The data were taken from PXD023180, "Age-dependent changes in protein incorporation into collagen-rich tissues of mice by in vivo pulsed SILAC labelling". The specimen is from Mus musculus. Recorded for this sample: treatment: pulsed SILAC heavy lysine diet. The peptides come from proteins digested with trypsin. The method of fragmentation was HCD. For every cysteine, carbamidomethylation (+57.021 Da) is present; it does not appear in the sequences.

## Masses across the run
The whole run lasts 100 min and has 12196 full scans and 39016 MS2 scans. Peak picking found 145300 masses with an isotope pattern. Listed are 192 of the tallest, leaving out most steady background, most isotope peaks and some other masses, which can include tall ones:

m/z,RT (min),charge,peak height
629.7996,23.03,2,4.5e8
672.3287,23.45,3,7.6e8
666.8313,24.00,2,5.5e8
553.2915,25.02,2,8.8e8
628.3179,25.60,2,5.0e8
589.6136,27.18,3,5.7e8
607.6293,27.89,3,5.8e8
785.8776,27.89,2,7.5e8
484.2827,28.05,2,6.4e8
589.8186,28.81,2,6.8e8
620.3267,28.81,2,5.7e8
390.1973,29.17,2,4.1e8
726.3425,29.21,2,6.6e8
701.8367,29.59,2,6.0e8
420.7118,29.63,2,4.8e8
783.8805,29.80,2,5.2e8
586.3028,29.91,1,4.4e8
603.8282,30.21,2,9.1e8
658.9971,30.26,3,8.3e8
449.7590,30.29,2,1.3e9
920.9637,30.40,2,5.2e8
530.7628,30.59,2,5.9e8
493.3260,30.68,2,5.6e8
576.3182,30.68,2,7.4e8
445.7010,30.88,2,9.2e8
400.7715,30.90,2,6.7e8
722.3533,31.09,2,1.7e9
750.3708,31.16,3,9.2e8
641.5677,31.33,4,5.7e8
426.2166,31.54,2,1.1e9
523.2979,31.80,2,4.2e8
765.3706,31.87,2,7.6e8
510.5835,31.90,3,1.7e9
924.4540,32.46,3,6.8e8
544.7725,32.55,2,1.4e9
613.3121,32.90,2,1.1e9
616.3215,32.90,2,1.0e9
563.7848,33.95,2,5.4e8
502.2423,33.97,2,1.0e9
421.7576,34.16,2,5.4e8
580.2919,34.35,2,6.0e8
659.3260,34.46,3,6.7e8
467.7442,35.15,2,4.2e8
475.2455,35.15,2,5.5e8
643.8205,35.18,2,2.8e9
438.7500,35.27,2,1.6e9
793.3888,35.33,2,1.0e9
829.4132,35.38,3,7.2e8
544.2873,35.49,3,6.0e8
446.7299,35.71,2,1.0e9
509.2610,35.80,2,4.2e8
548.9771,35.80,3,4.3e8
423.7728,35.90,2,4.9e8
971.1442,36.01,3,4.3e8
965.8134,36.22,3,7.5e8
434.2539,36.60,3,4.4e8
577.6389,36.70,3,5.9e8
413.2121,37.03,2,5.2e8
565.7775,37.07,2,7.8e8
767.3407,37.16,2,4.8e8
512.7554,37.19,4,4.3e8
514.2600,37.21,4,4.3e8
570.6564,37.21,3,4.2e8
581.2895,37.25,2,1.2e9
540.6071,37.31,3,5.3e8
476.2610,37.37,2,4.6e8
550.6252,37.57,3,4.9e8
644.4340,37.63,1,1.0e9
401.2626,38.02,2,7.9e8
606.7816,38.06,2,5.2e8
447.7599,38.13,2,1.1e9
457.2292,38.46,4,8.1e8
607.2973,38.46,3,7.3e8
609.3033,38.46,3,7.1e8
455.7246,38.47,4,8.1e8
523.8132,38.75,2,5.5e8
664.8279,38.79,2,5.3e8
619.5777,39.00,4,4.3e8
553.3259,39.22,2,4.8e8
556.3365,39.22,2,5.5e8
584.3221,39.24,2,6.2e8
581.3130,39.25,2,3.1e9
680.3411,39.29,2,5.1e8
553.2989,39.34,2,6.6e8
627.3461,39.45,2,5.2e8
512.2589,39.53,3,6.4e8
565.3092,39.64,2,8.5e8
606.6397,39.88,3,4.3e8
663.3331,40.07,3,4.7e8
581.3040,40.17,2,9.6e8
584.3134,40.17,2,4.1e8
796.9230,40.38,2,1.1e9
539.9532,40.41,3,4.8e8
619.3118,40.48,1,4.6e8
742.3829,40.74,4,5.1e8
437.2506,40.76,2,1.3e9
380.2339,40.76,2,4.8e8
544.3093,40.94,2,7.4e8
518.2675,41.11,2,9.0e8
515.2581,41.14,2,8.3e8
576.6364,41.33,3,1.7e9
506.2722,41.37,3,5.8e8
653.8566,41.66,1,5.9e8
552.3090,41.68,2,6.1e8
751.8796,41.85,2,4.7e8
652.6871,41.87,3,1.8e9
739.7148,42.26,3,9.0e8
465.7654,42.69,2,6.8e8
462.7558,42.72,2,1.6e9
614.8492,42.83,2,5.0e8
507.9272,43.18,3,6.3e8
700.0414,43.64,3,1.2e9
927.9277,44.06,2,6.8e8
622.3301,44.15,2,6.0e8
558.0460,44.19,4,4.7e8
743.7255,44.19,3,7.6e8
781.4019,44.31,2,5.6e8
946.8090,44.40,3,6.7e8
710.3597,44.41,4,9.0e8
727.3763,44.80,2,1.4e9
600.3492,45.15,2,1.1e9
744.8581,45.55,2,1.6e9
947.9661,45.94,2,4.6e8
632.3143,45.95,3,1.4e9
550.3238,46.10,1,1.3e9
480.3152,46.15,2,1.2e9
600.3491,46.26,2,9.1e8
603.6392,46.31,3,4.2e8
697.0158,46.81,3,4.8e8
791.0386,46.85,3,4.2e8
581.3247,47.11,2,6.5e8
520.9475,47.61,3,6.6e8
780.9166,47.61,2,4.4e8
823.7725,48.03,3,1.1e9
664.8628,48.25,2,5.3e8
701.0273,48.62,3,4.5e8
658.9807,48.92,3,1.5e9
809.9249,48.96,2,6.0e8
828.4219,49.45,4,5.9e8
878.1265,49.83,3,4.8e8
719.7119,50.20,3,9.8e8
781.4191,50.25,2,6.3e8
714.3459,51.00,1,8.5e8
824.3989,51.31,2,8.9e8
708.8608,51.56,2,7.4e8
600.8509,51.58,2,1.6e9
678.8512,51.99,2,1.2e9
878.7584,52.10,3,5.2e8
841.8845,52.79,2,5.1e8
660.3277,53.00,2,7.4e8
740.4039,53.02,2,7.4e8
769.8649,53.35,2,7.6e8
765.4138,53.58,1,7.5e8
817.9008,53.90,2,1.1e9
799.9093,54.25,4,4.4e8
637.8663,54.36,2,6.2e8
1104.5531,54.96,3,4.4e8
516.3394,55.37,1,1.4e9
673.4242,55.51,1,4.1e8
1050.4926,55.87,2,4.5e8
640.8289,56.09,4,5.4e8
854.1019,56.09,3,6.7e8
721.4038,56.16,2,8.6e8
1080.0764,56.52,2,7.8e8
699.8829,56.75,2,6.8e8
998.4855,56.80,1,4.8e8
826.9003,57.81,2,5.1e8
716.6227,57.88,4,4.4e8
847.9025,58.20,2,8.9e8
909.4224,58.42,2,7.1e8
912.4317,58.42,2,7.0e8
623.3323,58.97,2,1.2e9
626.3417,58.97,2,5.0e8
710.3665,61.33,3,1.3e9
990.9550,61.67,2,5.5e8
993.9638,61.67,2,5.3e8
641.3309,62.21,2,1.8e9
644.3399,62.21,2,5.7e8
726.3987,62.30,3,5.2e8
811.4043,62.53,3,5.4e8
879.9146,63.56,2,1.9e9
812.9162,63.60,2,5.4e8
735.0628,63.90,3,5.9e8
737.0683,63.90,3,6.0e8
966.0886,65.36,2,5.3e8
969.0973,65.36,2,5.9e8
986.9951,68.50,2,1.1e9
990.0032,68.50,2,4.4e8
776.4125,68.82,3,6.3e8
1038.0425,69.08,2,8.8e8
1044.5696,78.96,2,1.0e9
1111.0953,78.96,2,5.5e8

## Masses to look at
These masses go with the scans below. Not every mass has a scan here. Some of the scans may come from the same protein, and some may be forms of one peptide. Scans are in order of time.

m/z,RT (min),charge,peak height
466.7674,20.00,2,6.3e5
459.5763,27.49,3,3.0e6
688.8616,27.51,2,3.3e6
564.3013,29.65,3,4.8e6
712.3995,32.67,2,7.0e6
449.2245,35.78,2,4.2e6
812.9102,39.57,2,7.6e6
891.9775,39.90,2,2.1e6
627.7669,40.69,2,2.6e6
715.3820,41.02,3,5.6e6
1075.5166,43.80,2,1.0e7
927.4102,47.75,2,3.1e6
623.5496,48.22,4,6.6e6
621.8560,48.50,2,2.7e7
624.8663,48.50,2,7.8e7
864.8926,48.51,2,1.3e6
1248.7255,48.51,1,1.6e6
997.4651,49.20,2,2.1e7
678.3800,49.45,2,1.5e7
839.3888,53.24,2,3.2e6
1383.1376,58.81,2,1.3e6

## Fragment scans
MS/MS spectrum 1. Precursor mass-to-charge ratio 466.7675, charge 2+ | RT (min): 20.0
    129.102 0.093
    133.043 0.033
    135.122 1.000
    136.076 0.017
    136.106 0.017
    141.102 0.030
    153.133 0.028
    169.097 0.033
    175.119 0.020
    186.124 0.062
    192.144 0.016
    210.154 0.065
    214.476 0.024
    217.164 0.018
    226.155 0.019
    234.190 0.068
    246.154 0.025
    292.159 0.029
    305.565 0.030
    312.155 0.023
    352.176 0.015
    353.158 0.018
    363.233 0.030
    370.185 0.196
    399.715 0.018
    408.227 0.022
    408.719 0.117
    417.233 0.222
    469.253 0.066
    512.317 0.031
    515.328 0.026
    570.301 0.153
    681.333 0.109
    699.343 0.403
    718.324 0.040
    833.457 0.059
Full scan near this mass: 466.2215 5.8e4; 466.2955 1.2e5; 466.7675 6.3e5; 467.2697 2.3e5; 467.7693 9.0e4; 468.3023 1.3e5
Ion assignments: y1 (153.133) | y2 (210.154) | y3 (370.185) | y4 (469.253) | y5 (570.301) | y6 (699.343) | y7 (833.457) | y7(2+) (417.233) | b2 (234.190) | b3 (363.233) | y1-H2O (135.122) | y1-NH3 (136.106) | y2-H2O (192.144) | y3-H2O (352.176) | y3-NH3 (353.158) | y6-H2O (681.333) | y7-H2O(2+) (408.227) | y7-NH3(2+) (408.719) | b2-NH3 (217.164) | immonium C(cam) (133.043)
Match: VK(+6.02)ETVCGK(+6.02) 0.99
From: Cathelicidin antimicrobial peptide (Camp, P51437)

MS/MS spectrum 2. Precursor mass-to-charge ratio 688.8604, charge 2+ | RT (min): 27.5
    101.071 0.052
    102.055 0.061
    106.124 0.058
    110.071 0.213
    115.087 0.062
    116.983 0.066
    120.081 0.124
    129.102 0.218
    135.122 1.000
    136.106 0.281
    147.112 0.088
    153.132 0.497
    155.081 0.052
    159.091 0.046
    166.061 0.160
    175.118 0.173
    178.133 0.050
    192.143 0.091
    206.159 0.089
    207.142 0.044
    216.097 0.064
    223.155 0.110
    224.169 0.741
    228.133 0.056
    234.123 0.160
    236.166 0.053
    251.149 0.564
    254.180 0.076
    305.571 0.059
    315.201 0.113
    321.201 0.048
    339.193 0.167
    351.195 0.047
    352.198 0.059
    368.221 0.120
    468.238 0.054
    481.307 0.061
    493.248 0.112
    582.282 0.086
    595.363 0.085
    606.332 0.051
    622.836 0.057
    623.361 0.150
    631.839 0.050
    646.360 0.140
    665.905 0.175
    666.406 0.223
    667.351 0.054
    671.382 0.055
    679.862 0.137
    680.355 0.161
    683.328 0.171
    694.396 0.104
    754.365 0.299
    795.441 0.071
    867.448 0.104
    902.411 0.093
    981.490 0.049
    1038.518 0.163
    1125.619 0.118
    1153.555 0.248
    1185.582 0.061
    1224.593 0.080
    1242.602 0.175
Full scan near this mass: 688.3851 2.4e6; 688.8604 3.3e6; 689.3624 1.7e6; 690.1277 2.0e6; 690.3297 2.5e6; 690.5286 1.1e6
Ion assignments: y1 (153.132) | y2 (224.169) | y3 (339.193) | y4 (468.238) | y5 (582.282) | y6 (683.328) | y7 (754.365) | y8 (867.448) | y9 (981.490) | y11 (1185.582) | y12 (1242.602) | b2 (192.143) | b6 (623.361) | b7 (694.396) | b8 (795.441) | b10 (1038.518) | b11 (1153.555) | b12 (1224.593) | y1-H2O (135.122) | y1-NH3 (136.106) | y2-H2O (206.159) | y2-NH3 (207.142) | b2-NH3 (175.118) | b3-H2O (321.201) | b5-NH3 (493.248) | b6-NH3 (606.332) | a6 (595.363) | prec-H2O(2+) (679.862) | prec-NH3(2+) (680.355) | internal TN (216.097) | internal NI (228.133) | immonium E (102.055) | immonium F (120.081)
Match: K(+6.02)GFGNIATNEDAK(+6.02) 0.90
From: Fibrinogen beta chain (Fgb, Q8K0E8)

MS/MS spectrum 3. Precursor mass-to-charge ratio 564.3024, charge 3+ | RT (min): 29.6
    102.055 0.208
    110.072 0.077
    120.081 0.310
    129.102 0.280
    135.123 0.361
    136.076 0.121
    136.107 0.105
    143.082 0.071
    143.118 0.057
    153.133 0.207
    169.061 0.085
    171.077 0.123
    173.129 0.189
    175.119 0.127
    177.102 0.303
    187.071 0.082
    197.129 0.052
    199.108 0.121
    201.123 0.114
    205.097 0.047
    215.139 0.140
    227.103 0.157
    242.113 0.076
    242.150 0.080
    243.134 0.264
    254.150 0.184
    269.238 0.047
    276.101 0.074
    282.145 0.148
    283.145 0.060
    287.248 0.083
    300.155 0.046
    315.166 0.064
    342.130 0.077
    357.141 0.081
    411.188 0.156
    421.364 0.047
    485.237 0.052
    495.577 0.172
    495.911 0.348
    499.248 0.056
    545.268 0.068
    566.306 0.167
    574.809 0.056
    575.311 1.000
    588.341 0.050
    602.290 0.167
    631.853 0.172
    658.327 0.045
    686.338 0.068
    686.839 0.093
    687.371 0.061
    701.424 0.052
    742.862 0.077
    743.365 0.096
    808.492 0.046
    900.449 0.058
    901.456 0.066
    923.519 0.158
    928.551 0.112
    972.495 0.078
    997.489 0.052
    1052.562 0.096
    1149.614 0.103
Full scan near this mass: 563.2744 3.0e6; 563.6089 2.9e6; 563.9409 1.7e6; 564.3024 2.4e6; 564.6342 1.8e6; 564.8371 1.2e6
Ion assignments: y1 (153.133) | y2 (287.248) | y3 (421.364) | y6 (808.492) | y7 (923.519) | y8 (1052.562) | y9 (1149.614) | y9(2+) (575.311) | y10(2+) (631.853) | b2 (187.071) | b3 (300.155) | y1-H2O (135.123) | y1-NH3 (136.107) | y2-H2O (269.238) | y9-H2O(2+) (566.306) | y11-H2O(2+) (687.371) | b2-H2O (169.061) | b3-H2O (282.145) | b4-H2O (411.188) | a1 (102.055) | internal PED (342.130)
Match: EGLELPEDEEEK(+6.02)K(+6.02)K(+6.02) 0.99
From: Heat shock protein HSP 90-beta (Hsp90ab1, P11499) (or a close relative)

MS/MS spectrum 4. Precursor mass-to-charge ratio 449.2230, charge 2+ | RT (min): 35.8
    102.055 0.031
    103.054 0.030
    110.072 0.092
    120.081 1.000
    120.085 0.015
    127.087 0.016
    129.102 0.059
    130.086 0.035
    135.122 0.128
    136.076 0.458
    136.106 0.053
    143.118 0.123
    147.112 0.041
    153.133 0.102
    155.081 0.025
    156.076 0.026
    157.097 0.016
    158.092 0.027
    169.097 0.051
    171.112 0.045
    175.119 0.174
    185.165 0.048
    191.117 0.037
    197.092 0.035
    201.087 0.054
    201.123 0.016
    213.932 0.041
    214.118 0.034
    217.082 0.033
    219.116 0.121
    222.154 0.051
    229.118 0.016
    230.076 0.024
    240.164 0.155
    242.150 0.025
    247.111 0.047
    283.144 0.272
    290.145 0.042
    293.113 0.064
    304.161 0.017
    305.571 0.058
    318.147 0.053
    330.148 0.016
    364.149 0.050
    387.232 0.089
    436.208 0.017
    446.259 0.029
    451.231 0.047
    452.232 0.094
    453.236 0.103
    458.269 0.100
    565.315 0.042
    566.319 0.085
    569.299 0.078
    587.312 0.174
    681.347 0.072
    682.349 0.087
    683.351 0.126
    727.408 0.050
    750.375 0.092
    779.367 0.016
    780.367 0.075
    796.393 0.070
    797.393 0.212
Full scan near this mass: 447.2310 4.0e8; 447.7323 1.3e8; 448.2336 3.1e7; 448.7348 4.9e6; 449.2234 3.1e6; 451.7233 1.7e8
Ion assignments: y1 (153.133) | y2 (240.164) | y3 (387.232) | y4 (458.269) | y5 (587.312) | y6 (750.375) | y1-H2O (135.122) | y1-NH3 (136.106) | y2-H2O (222.154) | y5-H2O (569.299) | a2 (283.144) | internal EA (201.087) | internal YE (293.113) | internal YEA (364.149) | immonium E (102.055) | immonium F (120.081) | immonium Y (136.076)
Match: FYEAFSK(+6.02) 0.90
From: Heat shock protein HSP 90-beta (Hsp90ab1, P11499)

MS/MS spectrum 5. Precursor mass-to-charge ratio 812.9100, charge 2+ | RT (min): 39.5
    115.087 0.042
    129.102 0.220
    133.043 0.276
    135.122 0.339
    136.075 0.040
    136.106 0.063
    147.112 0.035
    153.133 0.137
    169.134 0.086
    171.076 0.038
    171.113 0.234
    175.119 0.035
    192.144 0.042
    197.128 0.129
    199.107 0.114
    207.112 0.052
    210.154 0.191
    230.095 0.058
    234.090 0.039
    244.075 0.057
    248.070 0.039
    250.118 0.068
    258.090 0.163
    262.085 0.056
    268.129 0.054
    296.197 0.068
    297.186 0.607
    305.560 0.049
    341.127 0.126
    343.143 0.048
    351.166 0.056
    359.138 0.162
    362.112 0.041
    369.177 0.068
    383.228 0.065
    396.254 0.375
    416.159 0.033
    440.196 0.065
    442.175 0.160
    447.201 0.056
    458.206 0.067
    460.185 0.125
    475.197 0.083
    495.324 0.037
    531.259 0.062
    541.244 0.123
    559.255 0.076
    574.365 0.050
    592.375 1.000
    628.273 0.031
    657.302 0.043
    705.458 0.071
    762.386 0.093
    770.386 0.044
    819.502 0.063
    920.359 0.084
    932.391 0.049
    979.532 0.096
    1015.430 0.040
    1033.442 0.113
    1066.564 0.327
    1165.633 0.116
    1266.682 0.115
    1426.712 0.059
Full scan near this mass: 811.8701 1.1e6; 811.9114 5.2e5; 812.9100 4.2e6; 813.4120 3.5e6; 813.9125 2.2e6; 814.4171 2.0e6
Ion assignments: y1 (153.133) | y2 (210.154) | y3 (297.186) | y4 (396.254) | y5 (495.324) | y6 (592.375) | y7 (705.458) | y8 (819.502) | y9 (979.532) | y10 (1066.564) | y11 (1165.633) | y12 (1266.682) | y13 (1426.712) | y14(2+) (762.386) | b2 (199.107) | b3 (359.138) | b4 (460.185) | b5 (559.255) | b8 (920.359) | b9 (1033.442) | y1-H2O (135.122) | y1-NH3 (136.106) | y2-H2O (192.144) | y6-H2O (574.365) | b3-H2O (341.127) | b4-H2O (442.175) | b5-H2O (541.244) | b6-H2O (628.273) | b9-H2O (1015.430) | a2 (171.113) | a5 (531.259) | internal PV-CO (169.134) | internal PV (197.128) | internal PC-CO (230.095) | internal CT-CO (234.090) | internal CT-H2O (244.075) | internal SC (248.070) | internal PC (258.090) | internal CT (262.085) | internal PVV (296.197) | internal SCN (362.112) | internal PVVS (383.228) | internal PCTV (458.206) | internal SCNI (475.197) | immonium C(cam) (133.043)
Match: TPCTVSCNIPVVSGK(+6.02) 0.99
From: Fibrinogen beta chain (Fgb, Q8K0E8)

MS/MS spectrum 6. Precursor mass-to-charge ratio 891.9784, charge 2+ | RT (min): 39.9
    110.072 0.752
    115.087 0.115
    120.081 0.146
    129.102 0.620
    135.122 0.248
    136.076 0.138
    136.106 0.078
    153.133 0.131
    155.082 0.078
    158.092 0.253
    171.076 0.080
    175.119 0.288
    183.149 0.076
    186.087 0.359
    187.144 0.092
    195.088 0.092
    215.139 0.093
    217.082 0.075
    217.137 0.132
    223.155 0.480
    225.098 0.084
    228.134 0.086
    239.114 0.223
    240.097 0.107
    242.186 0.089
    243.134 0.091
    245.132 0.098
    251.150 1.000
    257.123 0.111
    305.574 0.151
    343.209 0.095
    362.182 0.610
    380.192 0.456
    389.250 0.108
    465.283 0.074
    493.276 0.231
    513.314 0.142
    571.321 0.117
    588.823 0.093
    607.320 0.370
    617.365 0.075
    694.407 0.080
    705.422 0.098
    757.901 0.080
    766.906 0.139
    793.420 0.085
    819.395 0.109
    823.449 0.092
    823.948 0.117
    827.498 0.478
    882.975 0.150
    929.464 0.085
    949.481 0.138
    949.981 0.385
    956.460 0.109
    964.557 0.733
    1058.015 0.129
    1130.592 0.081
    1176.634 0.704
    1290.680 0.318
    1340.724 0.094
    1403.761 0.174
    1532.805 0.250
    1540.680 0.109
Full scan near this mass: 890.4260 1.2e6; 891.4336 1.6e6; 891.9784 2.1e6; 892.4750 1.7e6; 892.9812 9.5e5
Ion assignments: y1 (175.119) | y3 (389.250) | y5 (617.365) | y7 (827.498) | y8 (964.557) | y10 (1176.634) | y10(2+) (588.823) | y11 (1290.680) | y12 (1403.761) | y13 (1532.805) | y13(2+) (766.906) | y14(2+) (823.449) | b2 (251.150) | b3 (380.192) | b4 (493.276) | b5 (607.320) | b7 (819.395) | b8 (956.460) | y1-NH3 (158.092) | y13-H2O(2+) (757.901) | b3-H2O (362.182) | a2 (223.155) | a4 (465.283) | prec-H2O(2+) (882.975) | internal TL-CO (187.144) | internal TL (215.139) | internal IN (228.134) | internal LE (243.134) | immonium H (110.072) | y14(2+) iso1 (823.948)
Match: HLEINPDHPIVETLR 0.99
From: Heat shock protein HSP 90-beta (Hsp90ab1, P11499)
Looks chimeric with: NAADSVSEPSESTGPITVKDDVEAPR (3+), giving b2 (186.087) | b3 (257.123) | y3 (343.209) | y5 (571.321) | y8 (929.464)

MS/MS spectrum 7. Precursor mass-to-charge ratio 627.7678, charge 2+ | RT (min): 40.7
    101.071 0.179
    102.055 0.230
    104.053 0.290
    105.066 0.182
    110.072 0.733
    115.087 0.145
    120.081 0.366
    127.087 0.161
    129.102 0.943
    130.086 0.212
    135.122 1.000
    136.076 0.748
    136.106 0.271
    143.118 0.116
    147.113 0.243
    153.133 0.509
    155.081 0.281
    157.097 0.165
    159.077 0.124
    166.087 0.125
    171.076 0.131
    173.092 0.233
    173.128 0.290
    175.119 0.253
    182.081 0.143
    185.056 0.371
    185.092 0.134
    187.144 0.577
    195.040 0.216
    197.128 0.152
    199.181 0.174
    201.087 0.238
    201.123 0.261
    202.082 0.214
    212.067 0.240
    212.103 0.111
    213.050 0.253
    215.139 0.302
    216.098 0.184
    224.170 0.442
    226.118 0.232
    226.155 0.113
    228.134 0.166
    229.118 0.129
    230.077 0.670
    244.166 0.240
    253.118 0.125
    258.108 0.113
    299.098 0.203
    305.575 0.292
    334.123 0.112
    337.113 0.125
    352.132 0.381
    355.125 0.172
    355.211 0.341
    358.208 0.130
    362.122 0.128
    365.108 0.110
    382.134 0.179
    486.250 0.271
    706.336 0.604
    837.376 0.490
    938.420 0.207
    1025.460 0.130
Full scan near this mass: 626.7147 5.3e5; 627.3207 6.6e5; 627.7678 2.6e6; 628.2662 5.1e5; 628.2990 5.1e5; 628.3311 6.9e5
Ion assignments: y1 (153.133) | y2 (224.170) | y3 (355.211) | y4 (486.250) | y6 (706.336) | y7 (837.376) | y8 (938.420) | y9 (1025.460) | b2 (230.077) | y1-H2O (135.122) | y1-NH3 (136.106) | b2-H2O (212.067) | b2-NH3 (213.050) | b3-H2O (299.098) | a2 (202.082) | internal MMA (334.123) | internal MGY (352.132) | immonium M (104.053) | immonium Y (136.076)
Match: DNSTMGYMMAK(+6.02) 0.99
From: Heat shock protein HSP 90-beta (Hsp90ab1, P11499)

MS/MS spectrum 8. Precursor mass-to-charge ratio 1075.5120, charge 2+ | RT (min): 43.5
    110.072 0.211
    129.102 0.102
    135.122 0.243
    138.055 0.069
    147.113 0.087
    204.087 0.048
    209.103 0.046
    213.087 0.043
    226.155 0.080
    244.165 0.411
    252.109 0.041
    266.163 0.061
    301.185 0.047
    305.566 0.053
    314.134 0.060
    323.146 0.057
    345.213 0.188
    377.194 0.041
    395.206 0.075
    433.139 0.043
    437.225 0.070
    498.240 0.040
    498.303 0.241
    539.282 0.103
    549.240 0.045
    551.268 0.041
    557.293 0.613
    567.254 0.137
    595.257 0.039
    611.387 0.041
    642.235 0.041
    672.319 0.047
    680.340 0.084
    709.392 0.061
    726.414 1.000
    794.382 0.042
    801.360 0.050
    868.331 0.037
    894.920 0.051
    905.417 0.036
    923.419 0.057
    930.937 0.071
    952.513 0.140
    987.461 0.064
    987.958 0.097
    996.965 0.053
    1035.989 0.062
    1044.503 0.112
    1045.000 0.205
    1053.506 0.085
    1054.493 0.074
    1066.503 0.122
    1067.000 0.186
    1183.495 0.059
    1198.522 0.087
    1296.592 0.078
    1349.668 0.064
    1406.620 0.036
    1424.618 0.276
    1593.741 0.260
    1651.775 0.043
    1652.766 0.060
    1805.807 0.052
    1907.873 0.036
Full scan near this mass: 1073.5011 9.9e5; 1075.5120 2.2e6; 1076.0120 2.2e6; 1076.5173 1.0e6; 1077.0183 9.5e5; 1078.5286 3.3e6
Ion assignments: y1 (147.113) | y2 (244.165) | y3 (345.213) | y5 (557.293) | y6 (672.319) | y7 (801.360) | y11 (1198.522) | y13 (1424.618) | b4 (498.303) | b5 (611.387) | b6 (726.414) | b8 (952.513) | b12 (1349.668) | b14 (1593.741) | b16 (1805.807) | y1-H2O (129.102) | y2-H2O (226.155) | y5-H2O (539.282) | b6-NH3 (709.392) | prec-H2O(2+) (1066.503) | prec-NH3(2+) (1067.000) | internal DP (213.087) | internal PDT (314.134) | internal PQGDED (642.235)
Match: RLLDLDPEPQGDEDPDTPK 0.99
From: Cathelicidin antimicrobial peptide (Camp, P51437)

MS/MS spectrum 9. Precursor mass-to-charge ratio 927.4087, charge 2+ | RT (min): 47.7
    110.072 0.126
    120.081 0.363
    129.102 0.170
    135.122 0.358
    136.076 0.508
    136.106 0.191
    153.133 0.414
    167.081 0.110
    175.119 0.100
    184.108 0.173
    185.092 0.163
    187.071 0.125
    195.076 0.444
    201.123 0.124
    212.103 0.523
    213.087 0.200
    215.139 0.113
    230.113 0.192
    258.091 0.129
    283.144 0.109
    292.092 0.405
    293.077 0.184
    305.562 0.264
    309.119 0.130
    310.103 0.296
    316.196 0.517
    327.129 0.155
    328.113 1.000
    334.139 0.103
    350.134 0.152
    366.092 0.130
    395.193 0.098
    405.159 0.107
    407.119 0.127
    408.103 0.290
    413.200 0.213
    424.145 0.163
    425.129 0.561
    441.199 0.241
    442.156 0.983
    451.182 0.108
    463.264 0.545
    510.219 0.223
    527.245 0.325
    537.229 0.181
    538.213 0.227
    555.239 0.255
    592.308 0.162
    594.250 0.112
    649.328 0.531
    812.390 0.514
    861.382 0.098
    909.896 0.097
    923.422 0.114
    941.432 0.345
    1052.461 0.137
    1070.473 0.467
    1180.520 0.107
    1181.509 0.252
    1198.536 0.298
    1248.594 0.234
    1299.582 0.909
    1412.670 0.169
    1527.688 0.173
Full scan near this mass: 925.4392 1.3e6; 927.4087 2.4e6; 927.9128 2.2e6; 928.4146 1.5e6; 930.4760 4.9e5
Ion assignments: y1 (153.133) | y2 (316.196) | y3 (463.264) | y4 (592.308) | y5 (649.328) | y6 (812.390) | y7 (941.432) | y8 (1070.473) | y9 (1198.536) | y10 (1299.582) | y11 (1412.670) | y12 (1527.688) | b2 (212.103) | b3 (327.129) | b4 (442.156) | b5 (555.239) | y1-H2O (135.122) | y1-NH3 (136.106) | y7-H2O (923.422) | y8-H2O (1052.461) | y9-H2O (1180.520) | y9-NH3 (1181.509) | y14-H2O(2+) (861.382) | b2-NH3 (195.076) | b3-H2O (309.119) | b3-NH3 (310.103) | b4-H2O (424.145) | b4-NH3 (425.129) | b5-H2O (537.229) | b5-NH3 (538.213) | a2 (184.108) | a5 (527.245) | internal PD-CO (185.092) | internal GE (187.071) | internal PD (213.087) | internal IT (215.139) | internal TQ (230.113) | internal PDD (328.113) | internal GEF (334.139) | internal EYG (350.134) | internal PDDI (441.199) | immonium F (120.081) | immonium Y (136.076)
Match: NPDDITQEEYGEFYK(+6.02) 0.99
From: Heat shock protein HSP 90-beta (Hsp90ab1, P11499)

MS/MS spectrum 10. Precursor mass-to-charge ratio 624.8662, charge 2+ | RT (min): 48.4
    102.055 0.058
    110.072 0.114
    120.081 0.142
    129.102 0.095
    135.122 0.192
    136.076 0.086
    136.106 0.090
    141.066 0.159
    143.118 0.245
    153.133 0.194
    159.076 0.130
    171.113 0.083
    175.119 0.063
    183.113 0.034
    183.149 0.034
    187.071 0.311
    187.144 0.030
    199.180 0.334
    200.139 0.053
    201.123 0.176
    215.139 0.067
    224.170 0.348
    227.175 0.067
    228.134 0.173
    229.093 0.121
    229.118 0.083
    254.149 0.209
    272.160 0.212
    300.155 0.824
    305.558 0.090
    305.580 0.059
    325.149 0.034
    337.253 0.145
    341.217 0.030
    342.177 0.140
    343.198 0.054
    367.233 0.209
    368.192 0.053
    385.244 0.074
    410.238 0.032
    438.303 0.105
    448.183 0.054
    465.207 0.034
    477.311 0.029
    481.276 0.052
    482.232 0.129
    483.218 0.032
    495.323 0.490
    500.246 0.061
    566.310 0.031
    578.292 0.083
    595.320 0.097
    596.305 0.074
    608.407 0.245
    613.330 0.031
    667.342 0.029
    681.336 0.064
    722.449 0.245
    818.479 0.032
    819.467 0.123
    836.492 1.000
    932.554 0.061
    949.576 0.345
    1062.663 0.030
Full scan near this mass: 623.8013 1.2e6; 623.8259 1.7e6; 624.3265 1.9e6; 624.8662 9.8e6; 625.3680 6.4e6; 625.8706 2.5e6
Ion assignments: y1 (153.133) | y2 (224.170) | y3 (337.253) | y4 (438.303) | y5 (495.323) | y6 (608.407) | y7 (722.449) | y8 (836.492) | y9 (949.576) | y10 (1062.663) | b2 (187.071) | b3 (300.155) | y1-H2O (135.122) | y1-NH3 (136.106) | y5-H2O (477.311) | y8-H2O (818.479) | y8-NH3 (819.467) | y8-NH3(2+) (410.238) | y9-NH3 (932.554) | a2 (159.076) | a3 (272.160) | internal LG-CO (143.118) | internal LG (171.113) | internal TI-CO (187.144) | internal LI-CO (199.180) | internal IN-CO (200.139) | internal DL-CO (201.123) | internal TI (215.139) | internal LI (227.175) | internal IN (228.134) | internal NN (229.093) | internal DL (229.118) | internal LIN (341.217) | internal INN (342.177) | internal GTIA (343.198) | internal LGTI (385.244)
Match: ADLINNLGTIAK(+6.02) 0.99
From: Heat shock protein HSP 90-beta (Hsp90ab1, P11499) (or a close relative)

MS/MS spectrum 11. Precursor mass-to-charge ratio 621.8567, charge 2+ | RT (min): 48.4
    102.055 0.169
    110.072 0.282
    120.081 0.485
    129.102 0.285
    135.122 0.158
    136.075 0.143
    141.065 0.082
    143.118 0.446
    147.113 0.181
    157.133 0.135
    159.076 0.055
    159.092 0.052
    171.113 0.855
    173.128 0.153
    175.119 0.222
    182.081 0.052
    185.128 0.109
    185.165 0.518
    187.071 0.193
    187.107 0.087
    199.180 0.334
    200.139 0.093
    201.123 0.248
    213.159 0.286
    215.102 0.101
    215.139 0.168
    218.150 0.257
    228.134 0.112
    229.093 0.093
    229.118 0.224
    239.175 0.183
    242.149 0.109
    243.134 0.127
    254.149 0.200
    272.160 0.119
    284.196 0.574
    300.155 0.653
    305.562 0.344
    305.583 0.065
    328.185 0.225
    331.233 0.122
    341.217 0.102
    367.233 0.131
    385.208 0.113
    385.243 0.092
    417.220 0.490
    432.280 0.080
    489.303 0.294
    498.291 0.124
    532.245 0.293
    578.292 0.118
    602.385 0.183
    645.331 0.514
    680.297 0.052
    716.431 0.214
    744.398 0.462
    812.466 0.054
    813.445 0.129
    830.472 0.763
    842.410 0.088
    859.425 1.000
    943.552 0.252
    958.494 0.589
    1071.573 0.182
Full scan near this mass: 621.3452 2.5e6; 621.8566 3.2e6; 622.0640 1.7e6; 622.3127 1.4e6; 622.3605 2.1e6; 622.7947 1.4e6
Relative to scan 10, the neutral mass is about 6.02 Da lighter. Shared peaks include that scan's b2 and b3. Moved by the same mass: scan 10's y1 to 147.113, y2 to 218.150, y3 to 331.233, y4 to 432.280, y5 to 489.303.
Ion assignments: y1 (147.113) | y2 (218.150) | y3 (331.233) | y4 (432.280) | y5 (489.303) | y6 (602.385) | y7 (716.431) | y8 (830.472) | y9 (943.552) | b2 (187.071) | b3 (300.155) | y1-H2O (129.102) | y2-H2O (200.139) | y2-NH3 (201.123) | y8-H2O (812.466) | y8-NH3 (813.445) | a2 (159.076) | a3 (272.160) | internal LIN (341.217) | internal LGTI (385.243)
Match: ADLINNLGTIAK 0.99
From: Heat shock protein HSP 90-beta (Hsp90ab1, P11499) (or a close relative)

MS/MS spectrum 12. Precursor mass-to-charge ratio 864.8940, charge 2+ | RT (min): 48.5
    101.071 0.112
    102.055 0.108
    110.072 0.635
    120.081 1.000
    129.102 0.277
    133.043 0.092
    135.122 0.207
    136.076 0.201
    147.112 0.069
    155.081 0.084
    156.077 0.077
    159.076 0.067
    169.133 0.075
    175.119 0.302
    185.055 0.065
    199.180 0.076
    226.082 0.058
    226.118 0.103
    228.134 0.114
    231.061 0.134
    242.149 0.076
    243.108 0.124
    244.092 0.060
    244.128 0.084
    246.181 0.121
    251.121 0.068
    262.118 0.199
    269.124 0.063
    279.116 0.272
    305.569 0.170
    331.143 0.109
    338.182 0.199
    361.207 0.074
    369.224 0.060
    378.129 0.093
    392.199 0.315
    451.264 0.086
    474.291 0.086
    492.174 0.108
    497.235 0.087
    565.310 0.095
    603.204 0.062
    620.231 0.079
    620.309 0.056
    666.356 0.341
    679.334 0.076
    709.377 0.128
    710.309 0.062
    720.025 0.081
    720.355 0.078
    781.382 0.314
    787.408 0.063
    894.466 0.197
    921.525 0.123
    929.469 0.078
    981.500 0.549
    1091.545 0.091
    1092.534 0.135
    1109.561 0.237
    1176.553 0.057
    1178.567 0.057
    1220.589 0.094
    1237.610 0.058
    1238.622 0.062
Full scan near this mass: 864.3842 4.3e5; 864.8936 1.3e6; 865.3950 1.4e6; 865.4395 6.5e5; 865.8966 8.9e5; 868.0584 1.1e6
Ion assignments: y1 (175.119) | y2 (338.182) | y3 (451.264) | y4 (565.310) | y5 (666.356) | y6 (781.382) | y7 (894.466) | y8 (981.500) | y9 (1109.561) | y10 (1237.610) | b2 (231.061) | b3 (378.129) | b4 (492.174) | b5 (620.231) | y9-H2O (1091.545) | y9-NH3 (1092.534) | y10-NH3 (1220.589) | b5-NH3 (603.204) | internal NL (228.134) | internal NQ (243.108) | internal FN (262.118) | immonium Q (101.071) | immonium F (120.081) | immonium Y (136.076) | y10 iso1 (1238.622)
Match: DDFNQQSLDTNLYR 0.99
From: Cathelicidin antimicrobial peptide (Camp, P51437)

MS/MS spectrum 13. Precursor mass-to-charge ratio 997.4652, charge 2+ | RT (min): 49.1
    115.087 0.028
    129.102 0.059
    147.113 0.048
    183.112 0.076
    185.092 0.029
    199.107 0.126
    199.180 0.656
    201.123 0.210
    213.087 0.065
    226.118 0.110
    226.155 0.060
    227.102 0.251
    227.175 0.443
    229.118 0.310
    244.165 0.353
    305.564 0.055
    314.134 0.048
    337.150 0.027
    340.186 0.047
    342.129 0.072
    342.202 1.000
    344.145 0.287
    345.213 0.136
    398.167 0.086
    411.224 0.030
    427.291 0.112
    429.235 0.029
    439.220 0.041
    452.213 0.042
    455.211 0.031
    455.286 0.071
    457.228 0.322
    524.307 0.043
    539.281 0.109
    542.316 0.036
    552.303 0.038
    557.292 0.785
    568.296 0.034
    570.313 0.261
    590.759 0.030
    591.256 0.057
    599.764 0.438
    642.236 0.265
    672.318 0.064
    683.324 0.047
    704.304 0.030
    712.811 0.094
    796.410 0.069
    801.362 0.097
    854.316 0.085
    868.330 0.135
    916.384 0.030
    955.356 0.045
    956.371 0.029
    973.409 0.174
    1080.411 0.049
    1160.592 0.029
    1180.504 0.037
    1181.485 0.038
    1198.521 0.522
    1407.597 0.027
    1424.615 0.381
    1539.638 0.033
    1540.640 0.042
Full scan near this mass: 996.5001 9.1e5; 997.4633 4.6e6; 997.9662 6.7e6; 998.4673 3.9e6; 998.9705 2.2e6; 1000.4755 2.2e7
Compared with scan 8, the neutral mass is about 156.09 Da lighter. Recurring here: scan 8's y1, y2, y3, y5, y6, y7, y11 and y13. Moved by the same mass: scan 8's b4 to 342.202 (b3 here), b5 to 455.286 (b4 here), b6 to 570.313 (b5 here), b8 to 796.410 (b7 here).
Ion assignments: y1 (147.113) | y2 (244.165) | y3 (345.213) | y5 (557.292) | y6 (672.318) | y7 (801.362) | y8 (916.384) | y9 (973.409) | y11 (1198.521) | y11(2+) (599.764) | y13 (1424.615) | y13(2+) (712.811) | y14 (1539.638) | b2 (227.175) | b3 (342.202) | b4 (455.286) | b5 (570.313) | b7 (796.410) | y1-H2O (129.102) | y2-H2O (226.155) | y5-H2O (539.281) | y11-H2O (1180.504) | y11-NH3 (1181.485) | y11-H2O(2+) (590.759) | y11-NH3(2+) (591.256) | y13-NH3 (1407.597) | y13-NH3(2+) (704.304) | b5-H2O (552.303) | a2 (199.180) | a4 (427.291) | a5 (542.316) | internal DP-CO (185.092) | internal TP (199.107) | internal LD-CO (201.123) | internal DP (213.087) | internal PQ (226.118) | internal PE (227.102) | internal LD (229.118) | internal PDT (314.134) | internal DPE (342.129) | internal DLD (344.145) | internal PQGD (398.167) | internal PEPQ (452.213) | internal LDPE (455.211) | internal LDLD (457.228) | internal PQGDED (642.236) | y14 iso1 (1540.640)
Match: LLDLDPEPQGDEDPDTPK 0.99
From: Cathelicidin antimicrobial peptide (Camp, P51437)

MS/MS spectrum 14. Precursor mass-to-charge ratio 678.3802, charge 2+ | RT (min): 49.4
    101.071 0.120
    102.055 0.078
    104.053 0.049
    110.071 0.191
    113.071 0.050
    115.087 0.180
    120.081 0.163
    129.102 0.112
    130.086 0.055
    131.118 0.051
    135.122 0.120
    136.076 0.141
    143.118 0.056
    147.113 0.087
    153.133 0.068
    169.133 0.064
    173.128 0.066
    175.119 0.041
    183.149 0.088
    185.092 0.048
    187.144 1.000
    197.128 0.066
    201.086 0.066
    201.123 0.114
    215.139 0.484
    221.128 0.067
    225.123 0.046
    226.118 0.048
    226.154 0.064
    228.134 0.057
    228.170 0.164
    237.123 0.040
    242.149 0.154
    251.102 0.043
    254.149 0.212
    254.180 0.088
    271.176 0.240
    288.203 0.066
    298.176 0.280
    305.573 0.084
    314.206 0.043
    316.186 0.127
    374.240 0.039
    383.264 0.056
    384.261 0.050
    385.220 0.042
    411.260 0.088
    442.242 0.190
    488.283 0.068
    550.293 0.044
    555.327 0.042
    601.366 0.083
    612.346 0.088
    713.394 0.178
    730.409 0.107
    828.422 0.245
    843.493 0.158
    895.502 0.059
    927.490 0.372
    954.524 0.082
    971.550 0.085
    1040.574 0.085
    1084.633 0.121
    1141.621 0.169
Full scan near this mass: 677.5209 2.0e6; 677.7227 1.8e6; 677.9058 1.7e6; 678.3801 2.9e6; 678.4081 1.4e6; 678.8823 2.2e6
Ion assignments: y1 (153.133) | y2 (254.180) | y3 (385.220) | y4 (442.242) | y5 (555.327) | y6 (612.346) | y7 (713.394) | y8 (828.422) | y9 (927.490) | y10 (1040.574) | y11 (1141.621) | b2 (215.139) | b3 (316.186) | y1-H2O (135.122) | b2-H2O (197.128) | b3-H2O (298.176) | b4-H2O (411.260) | a2 (187.144) | internal GIG (228.134) | internal TIV (314.206) | immonium M (104.053)
Match: TLTIVDTGIGMTK(+6.02) 0.50; TLTLVDTGIGMTK(+6.02) 0.50
From: Heat shock protein HSP 90-beta (Hsp90ab1, P11499) (or a close relative)

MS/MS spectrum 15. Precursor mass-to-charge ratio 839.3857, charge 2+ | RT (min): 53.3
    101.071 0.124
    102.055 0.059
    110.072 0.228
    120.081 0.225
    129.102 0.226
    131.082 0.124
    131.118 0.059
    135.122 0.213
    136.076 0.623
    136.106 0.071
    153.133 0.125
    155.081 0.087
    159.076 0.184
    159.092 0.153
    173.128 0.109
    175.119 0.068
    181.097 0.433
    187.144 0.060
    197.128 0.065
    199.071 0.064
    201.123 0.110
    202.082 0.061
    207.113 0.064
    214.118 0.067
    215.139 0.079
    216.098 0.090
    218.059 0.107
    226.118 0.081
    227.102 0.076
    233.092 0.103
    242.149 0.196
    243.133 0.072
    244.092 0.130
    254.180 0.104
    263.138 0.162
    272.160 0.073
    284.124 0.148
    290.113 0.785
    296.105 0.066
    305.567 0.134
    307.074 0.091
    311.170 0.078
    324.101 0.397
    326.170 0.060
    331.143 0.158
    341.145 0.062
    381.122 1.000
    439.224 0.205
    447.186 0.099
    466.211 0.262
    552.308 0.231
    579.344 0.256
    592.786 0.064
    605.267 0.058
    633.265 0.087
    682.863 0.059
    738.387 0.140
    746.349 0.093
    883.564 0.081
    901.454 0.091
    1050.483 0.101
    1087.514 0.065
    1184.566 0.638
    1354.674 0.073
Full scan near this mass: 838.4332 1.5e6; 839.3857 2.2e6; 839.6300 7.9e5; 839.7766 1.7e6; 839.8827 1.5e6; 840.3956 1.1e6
Ion assignments: y1 (153.133) | y4 (439.224) | y5 (552.308) | y6 (738.387) | y7 (901.454) | y9 (1087.514) | y10 (1184.566) | y10(2+) (592.786) | y12 (1354.674) | b2 (324.101) | b3 (381.122) | y1-H2O (135.122) | y1-NH3 (136.106) | a2 (296.105) | internal PGE (284.124) | internal CGL (331.143) | internal PGEY (447.186) | internal PGEYW (633.265) | internal PGEYWL (746.349) | immonium E (102.055) | immonium Y (136.076) | immonium W (159.092)
Match: YCGLPGEYWLGNDK(+6.02) 0.99
From: Fibrinogen beta chain (Fgb, Q8K0E8)

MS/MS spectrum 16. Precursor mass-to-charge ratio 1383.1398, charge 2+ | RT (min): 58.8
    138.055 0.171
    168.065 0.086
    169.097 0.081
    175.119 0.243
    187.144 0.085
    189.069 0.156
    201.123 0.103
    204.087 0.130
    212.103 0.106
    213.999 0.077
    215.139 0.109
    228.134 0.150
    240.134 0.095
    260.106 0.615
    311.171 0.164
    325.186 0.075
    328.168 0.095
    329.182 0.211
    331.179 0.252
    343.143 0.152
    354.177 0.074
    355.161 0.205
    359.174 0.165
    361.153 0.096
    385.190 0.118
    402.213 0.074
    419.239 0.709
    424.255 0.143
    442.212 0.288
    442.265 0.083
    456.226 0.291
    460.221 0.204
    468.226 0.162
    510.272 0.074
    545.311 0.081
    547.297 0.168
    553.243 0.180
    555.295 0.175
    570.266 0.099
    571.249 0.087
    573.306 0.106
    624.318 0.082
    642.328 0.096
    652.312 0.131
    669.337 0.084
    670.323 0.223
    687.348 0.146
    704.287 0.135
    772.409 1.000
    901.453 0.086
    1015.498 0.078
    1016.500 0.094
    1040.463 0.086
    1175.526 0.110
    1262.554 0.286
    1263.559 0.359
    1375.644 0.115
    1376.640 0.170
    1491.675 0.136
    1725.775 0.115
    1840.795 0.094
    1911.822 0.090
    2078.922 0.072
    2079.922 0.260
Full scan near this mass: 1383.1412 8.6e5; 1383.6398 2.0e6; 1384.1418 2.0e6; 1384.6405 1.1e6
Ion assignments: y1 (175.119) | y3 (419.239) | y4 (547.297) | y7 (772.409) | y8 (901.453) | y9 (1015.498) | y10 (1175.526) | y11 (1262.554) | y12 (1375.644) | y19 (2078.922) | b2 (189.069) | b3 (260.106) | b4 (359.174) | b5 (460.221) | b6 (573.306) | b7 (687.348) | y3-NH3 (402.213) | b5-H2O (442.212) | b6-H2O (555.295) | b7-H2O (669.337) | b7-NH3 (670.323) | a4 (331.179) | a6 (545.311) | internal PA (169.097) | internal TL-CO (187.144) | internal VT (201.123) | internal NP (212.103) | internal TL (215.139) | internal LN (228.134) | internal PAA (240.134) | internal TLN-H2O (311.171) | internal LNP (325.186) | internal TLN (329.182) | internal ISC-H2O (343.143) | internal NPAA (354.177) | internal PAAD (355.161) | internal ISC (361.153) | y9 iso1 (1016.500) | y11 iso1 (1263.559) | y12 iso1 (1376.640)
Match: MGAVTLNPAADSFDISCNEPGAQPFR 0.99
From: Cathelicidin antimicrobial peptide (Camp, P51437)

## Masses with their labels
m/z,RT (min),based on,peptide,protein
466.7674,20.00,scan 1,VK(+6.02)ETVCGK(+6.02),Camp
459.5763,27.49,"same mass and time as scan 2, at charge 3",K(+6.02)GFGNIATNEDAK(+6.02),Fgb
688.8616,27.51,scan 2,K(+6.02)GFGNIATNEDAK(+6.02),Fgb
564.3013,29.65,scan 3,EGLELPEDEEEK(+6.02)K(+6.02)K(+6.02),Hsp90ab1 (or a close relative)
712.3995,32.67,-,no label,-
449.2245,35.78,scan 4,FYEAFSK(+6.02),Hsp90ab1
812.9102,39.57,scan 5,TPCTVSCNIPVVSGK(+6.02),Fgb
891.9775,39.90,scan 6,HLEINPDHPIVETLR,Hsp90ab1
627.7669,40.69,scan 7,DNSTMGYMMAK(+6.02),Hsp90ab1
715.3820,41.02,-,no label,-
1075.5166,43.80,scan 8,RLLDLDPEPQGDEDPDTPK,Camp
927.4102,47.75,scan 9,NPDDITQEEYGEFYK(+6.02),Hsp90ab1
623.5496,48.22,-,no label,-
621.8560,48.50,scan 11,ADLINNLGTIAK,Hsp90ab1 (or a close relative)
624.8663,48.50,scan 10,ADLINNLGTIAK(+6.02),Hsp90ab1 (or a close relative)
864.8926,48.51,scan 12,DDFNQQSLDTNLYR,Camp
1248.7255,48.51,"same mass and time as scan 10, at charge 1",ADLINNLGTIAK(+6.02),Hsp90ab1 (or a close relative)
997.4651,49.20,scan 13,LLDLDPEPQGDEDPDTPK,Camp
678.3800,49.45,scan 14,TLTIVDTGIGMTK(+6.02) (I or L uncertain),Hsp90ab1 (or a close relative)
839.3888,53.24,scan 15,YCGLPGEYWLGNDK(+6.02),Fgb
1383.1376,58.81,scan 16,MGAVTLNPAADSFDISCNEPGAQPFR,Camp

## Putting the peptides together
- Scans 1, 8, 12, 13 and 16: 5 peptides of Cathelicidin antimicrobial peptide (Camp, P51437). These scans cover residues 41-72, 78-85 and 106-131 of its 172 residues.
- Scans 2, 5 and 15: 3 peptides of Fibrinogen beta chain (Fgb, Q8K0E8). These scans cover residues 215-229, 291-303 and 305-318 of its 481 residues.
- Scans 3, 4, 6, 7, 9, 10, 11 and 14: 7 peptides of Heat shock protein HSP 90-beta (Hsp90ab1, P11499). These scans cover residues 83-107, 292-306, 429-435, 539-552, 613-623 and 625-639 of its 724 residues. 3 of the peptides could also come from a close relative.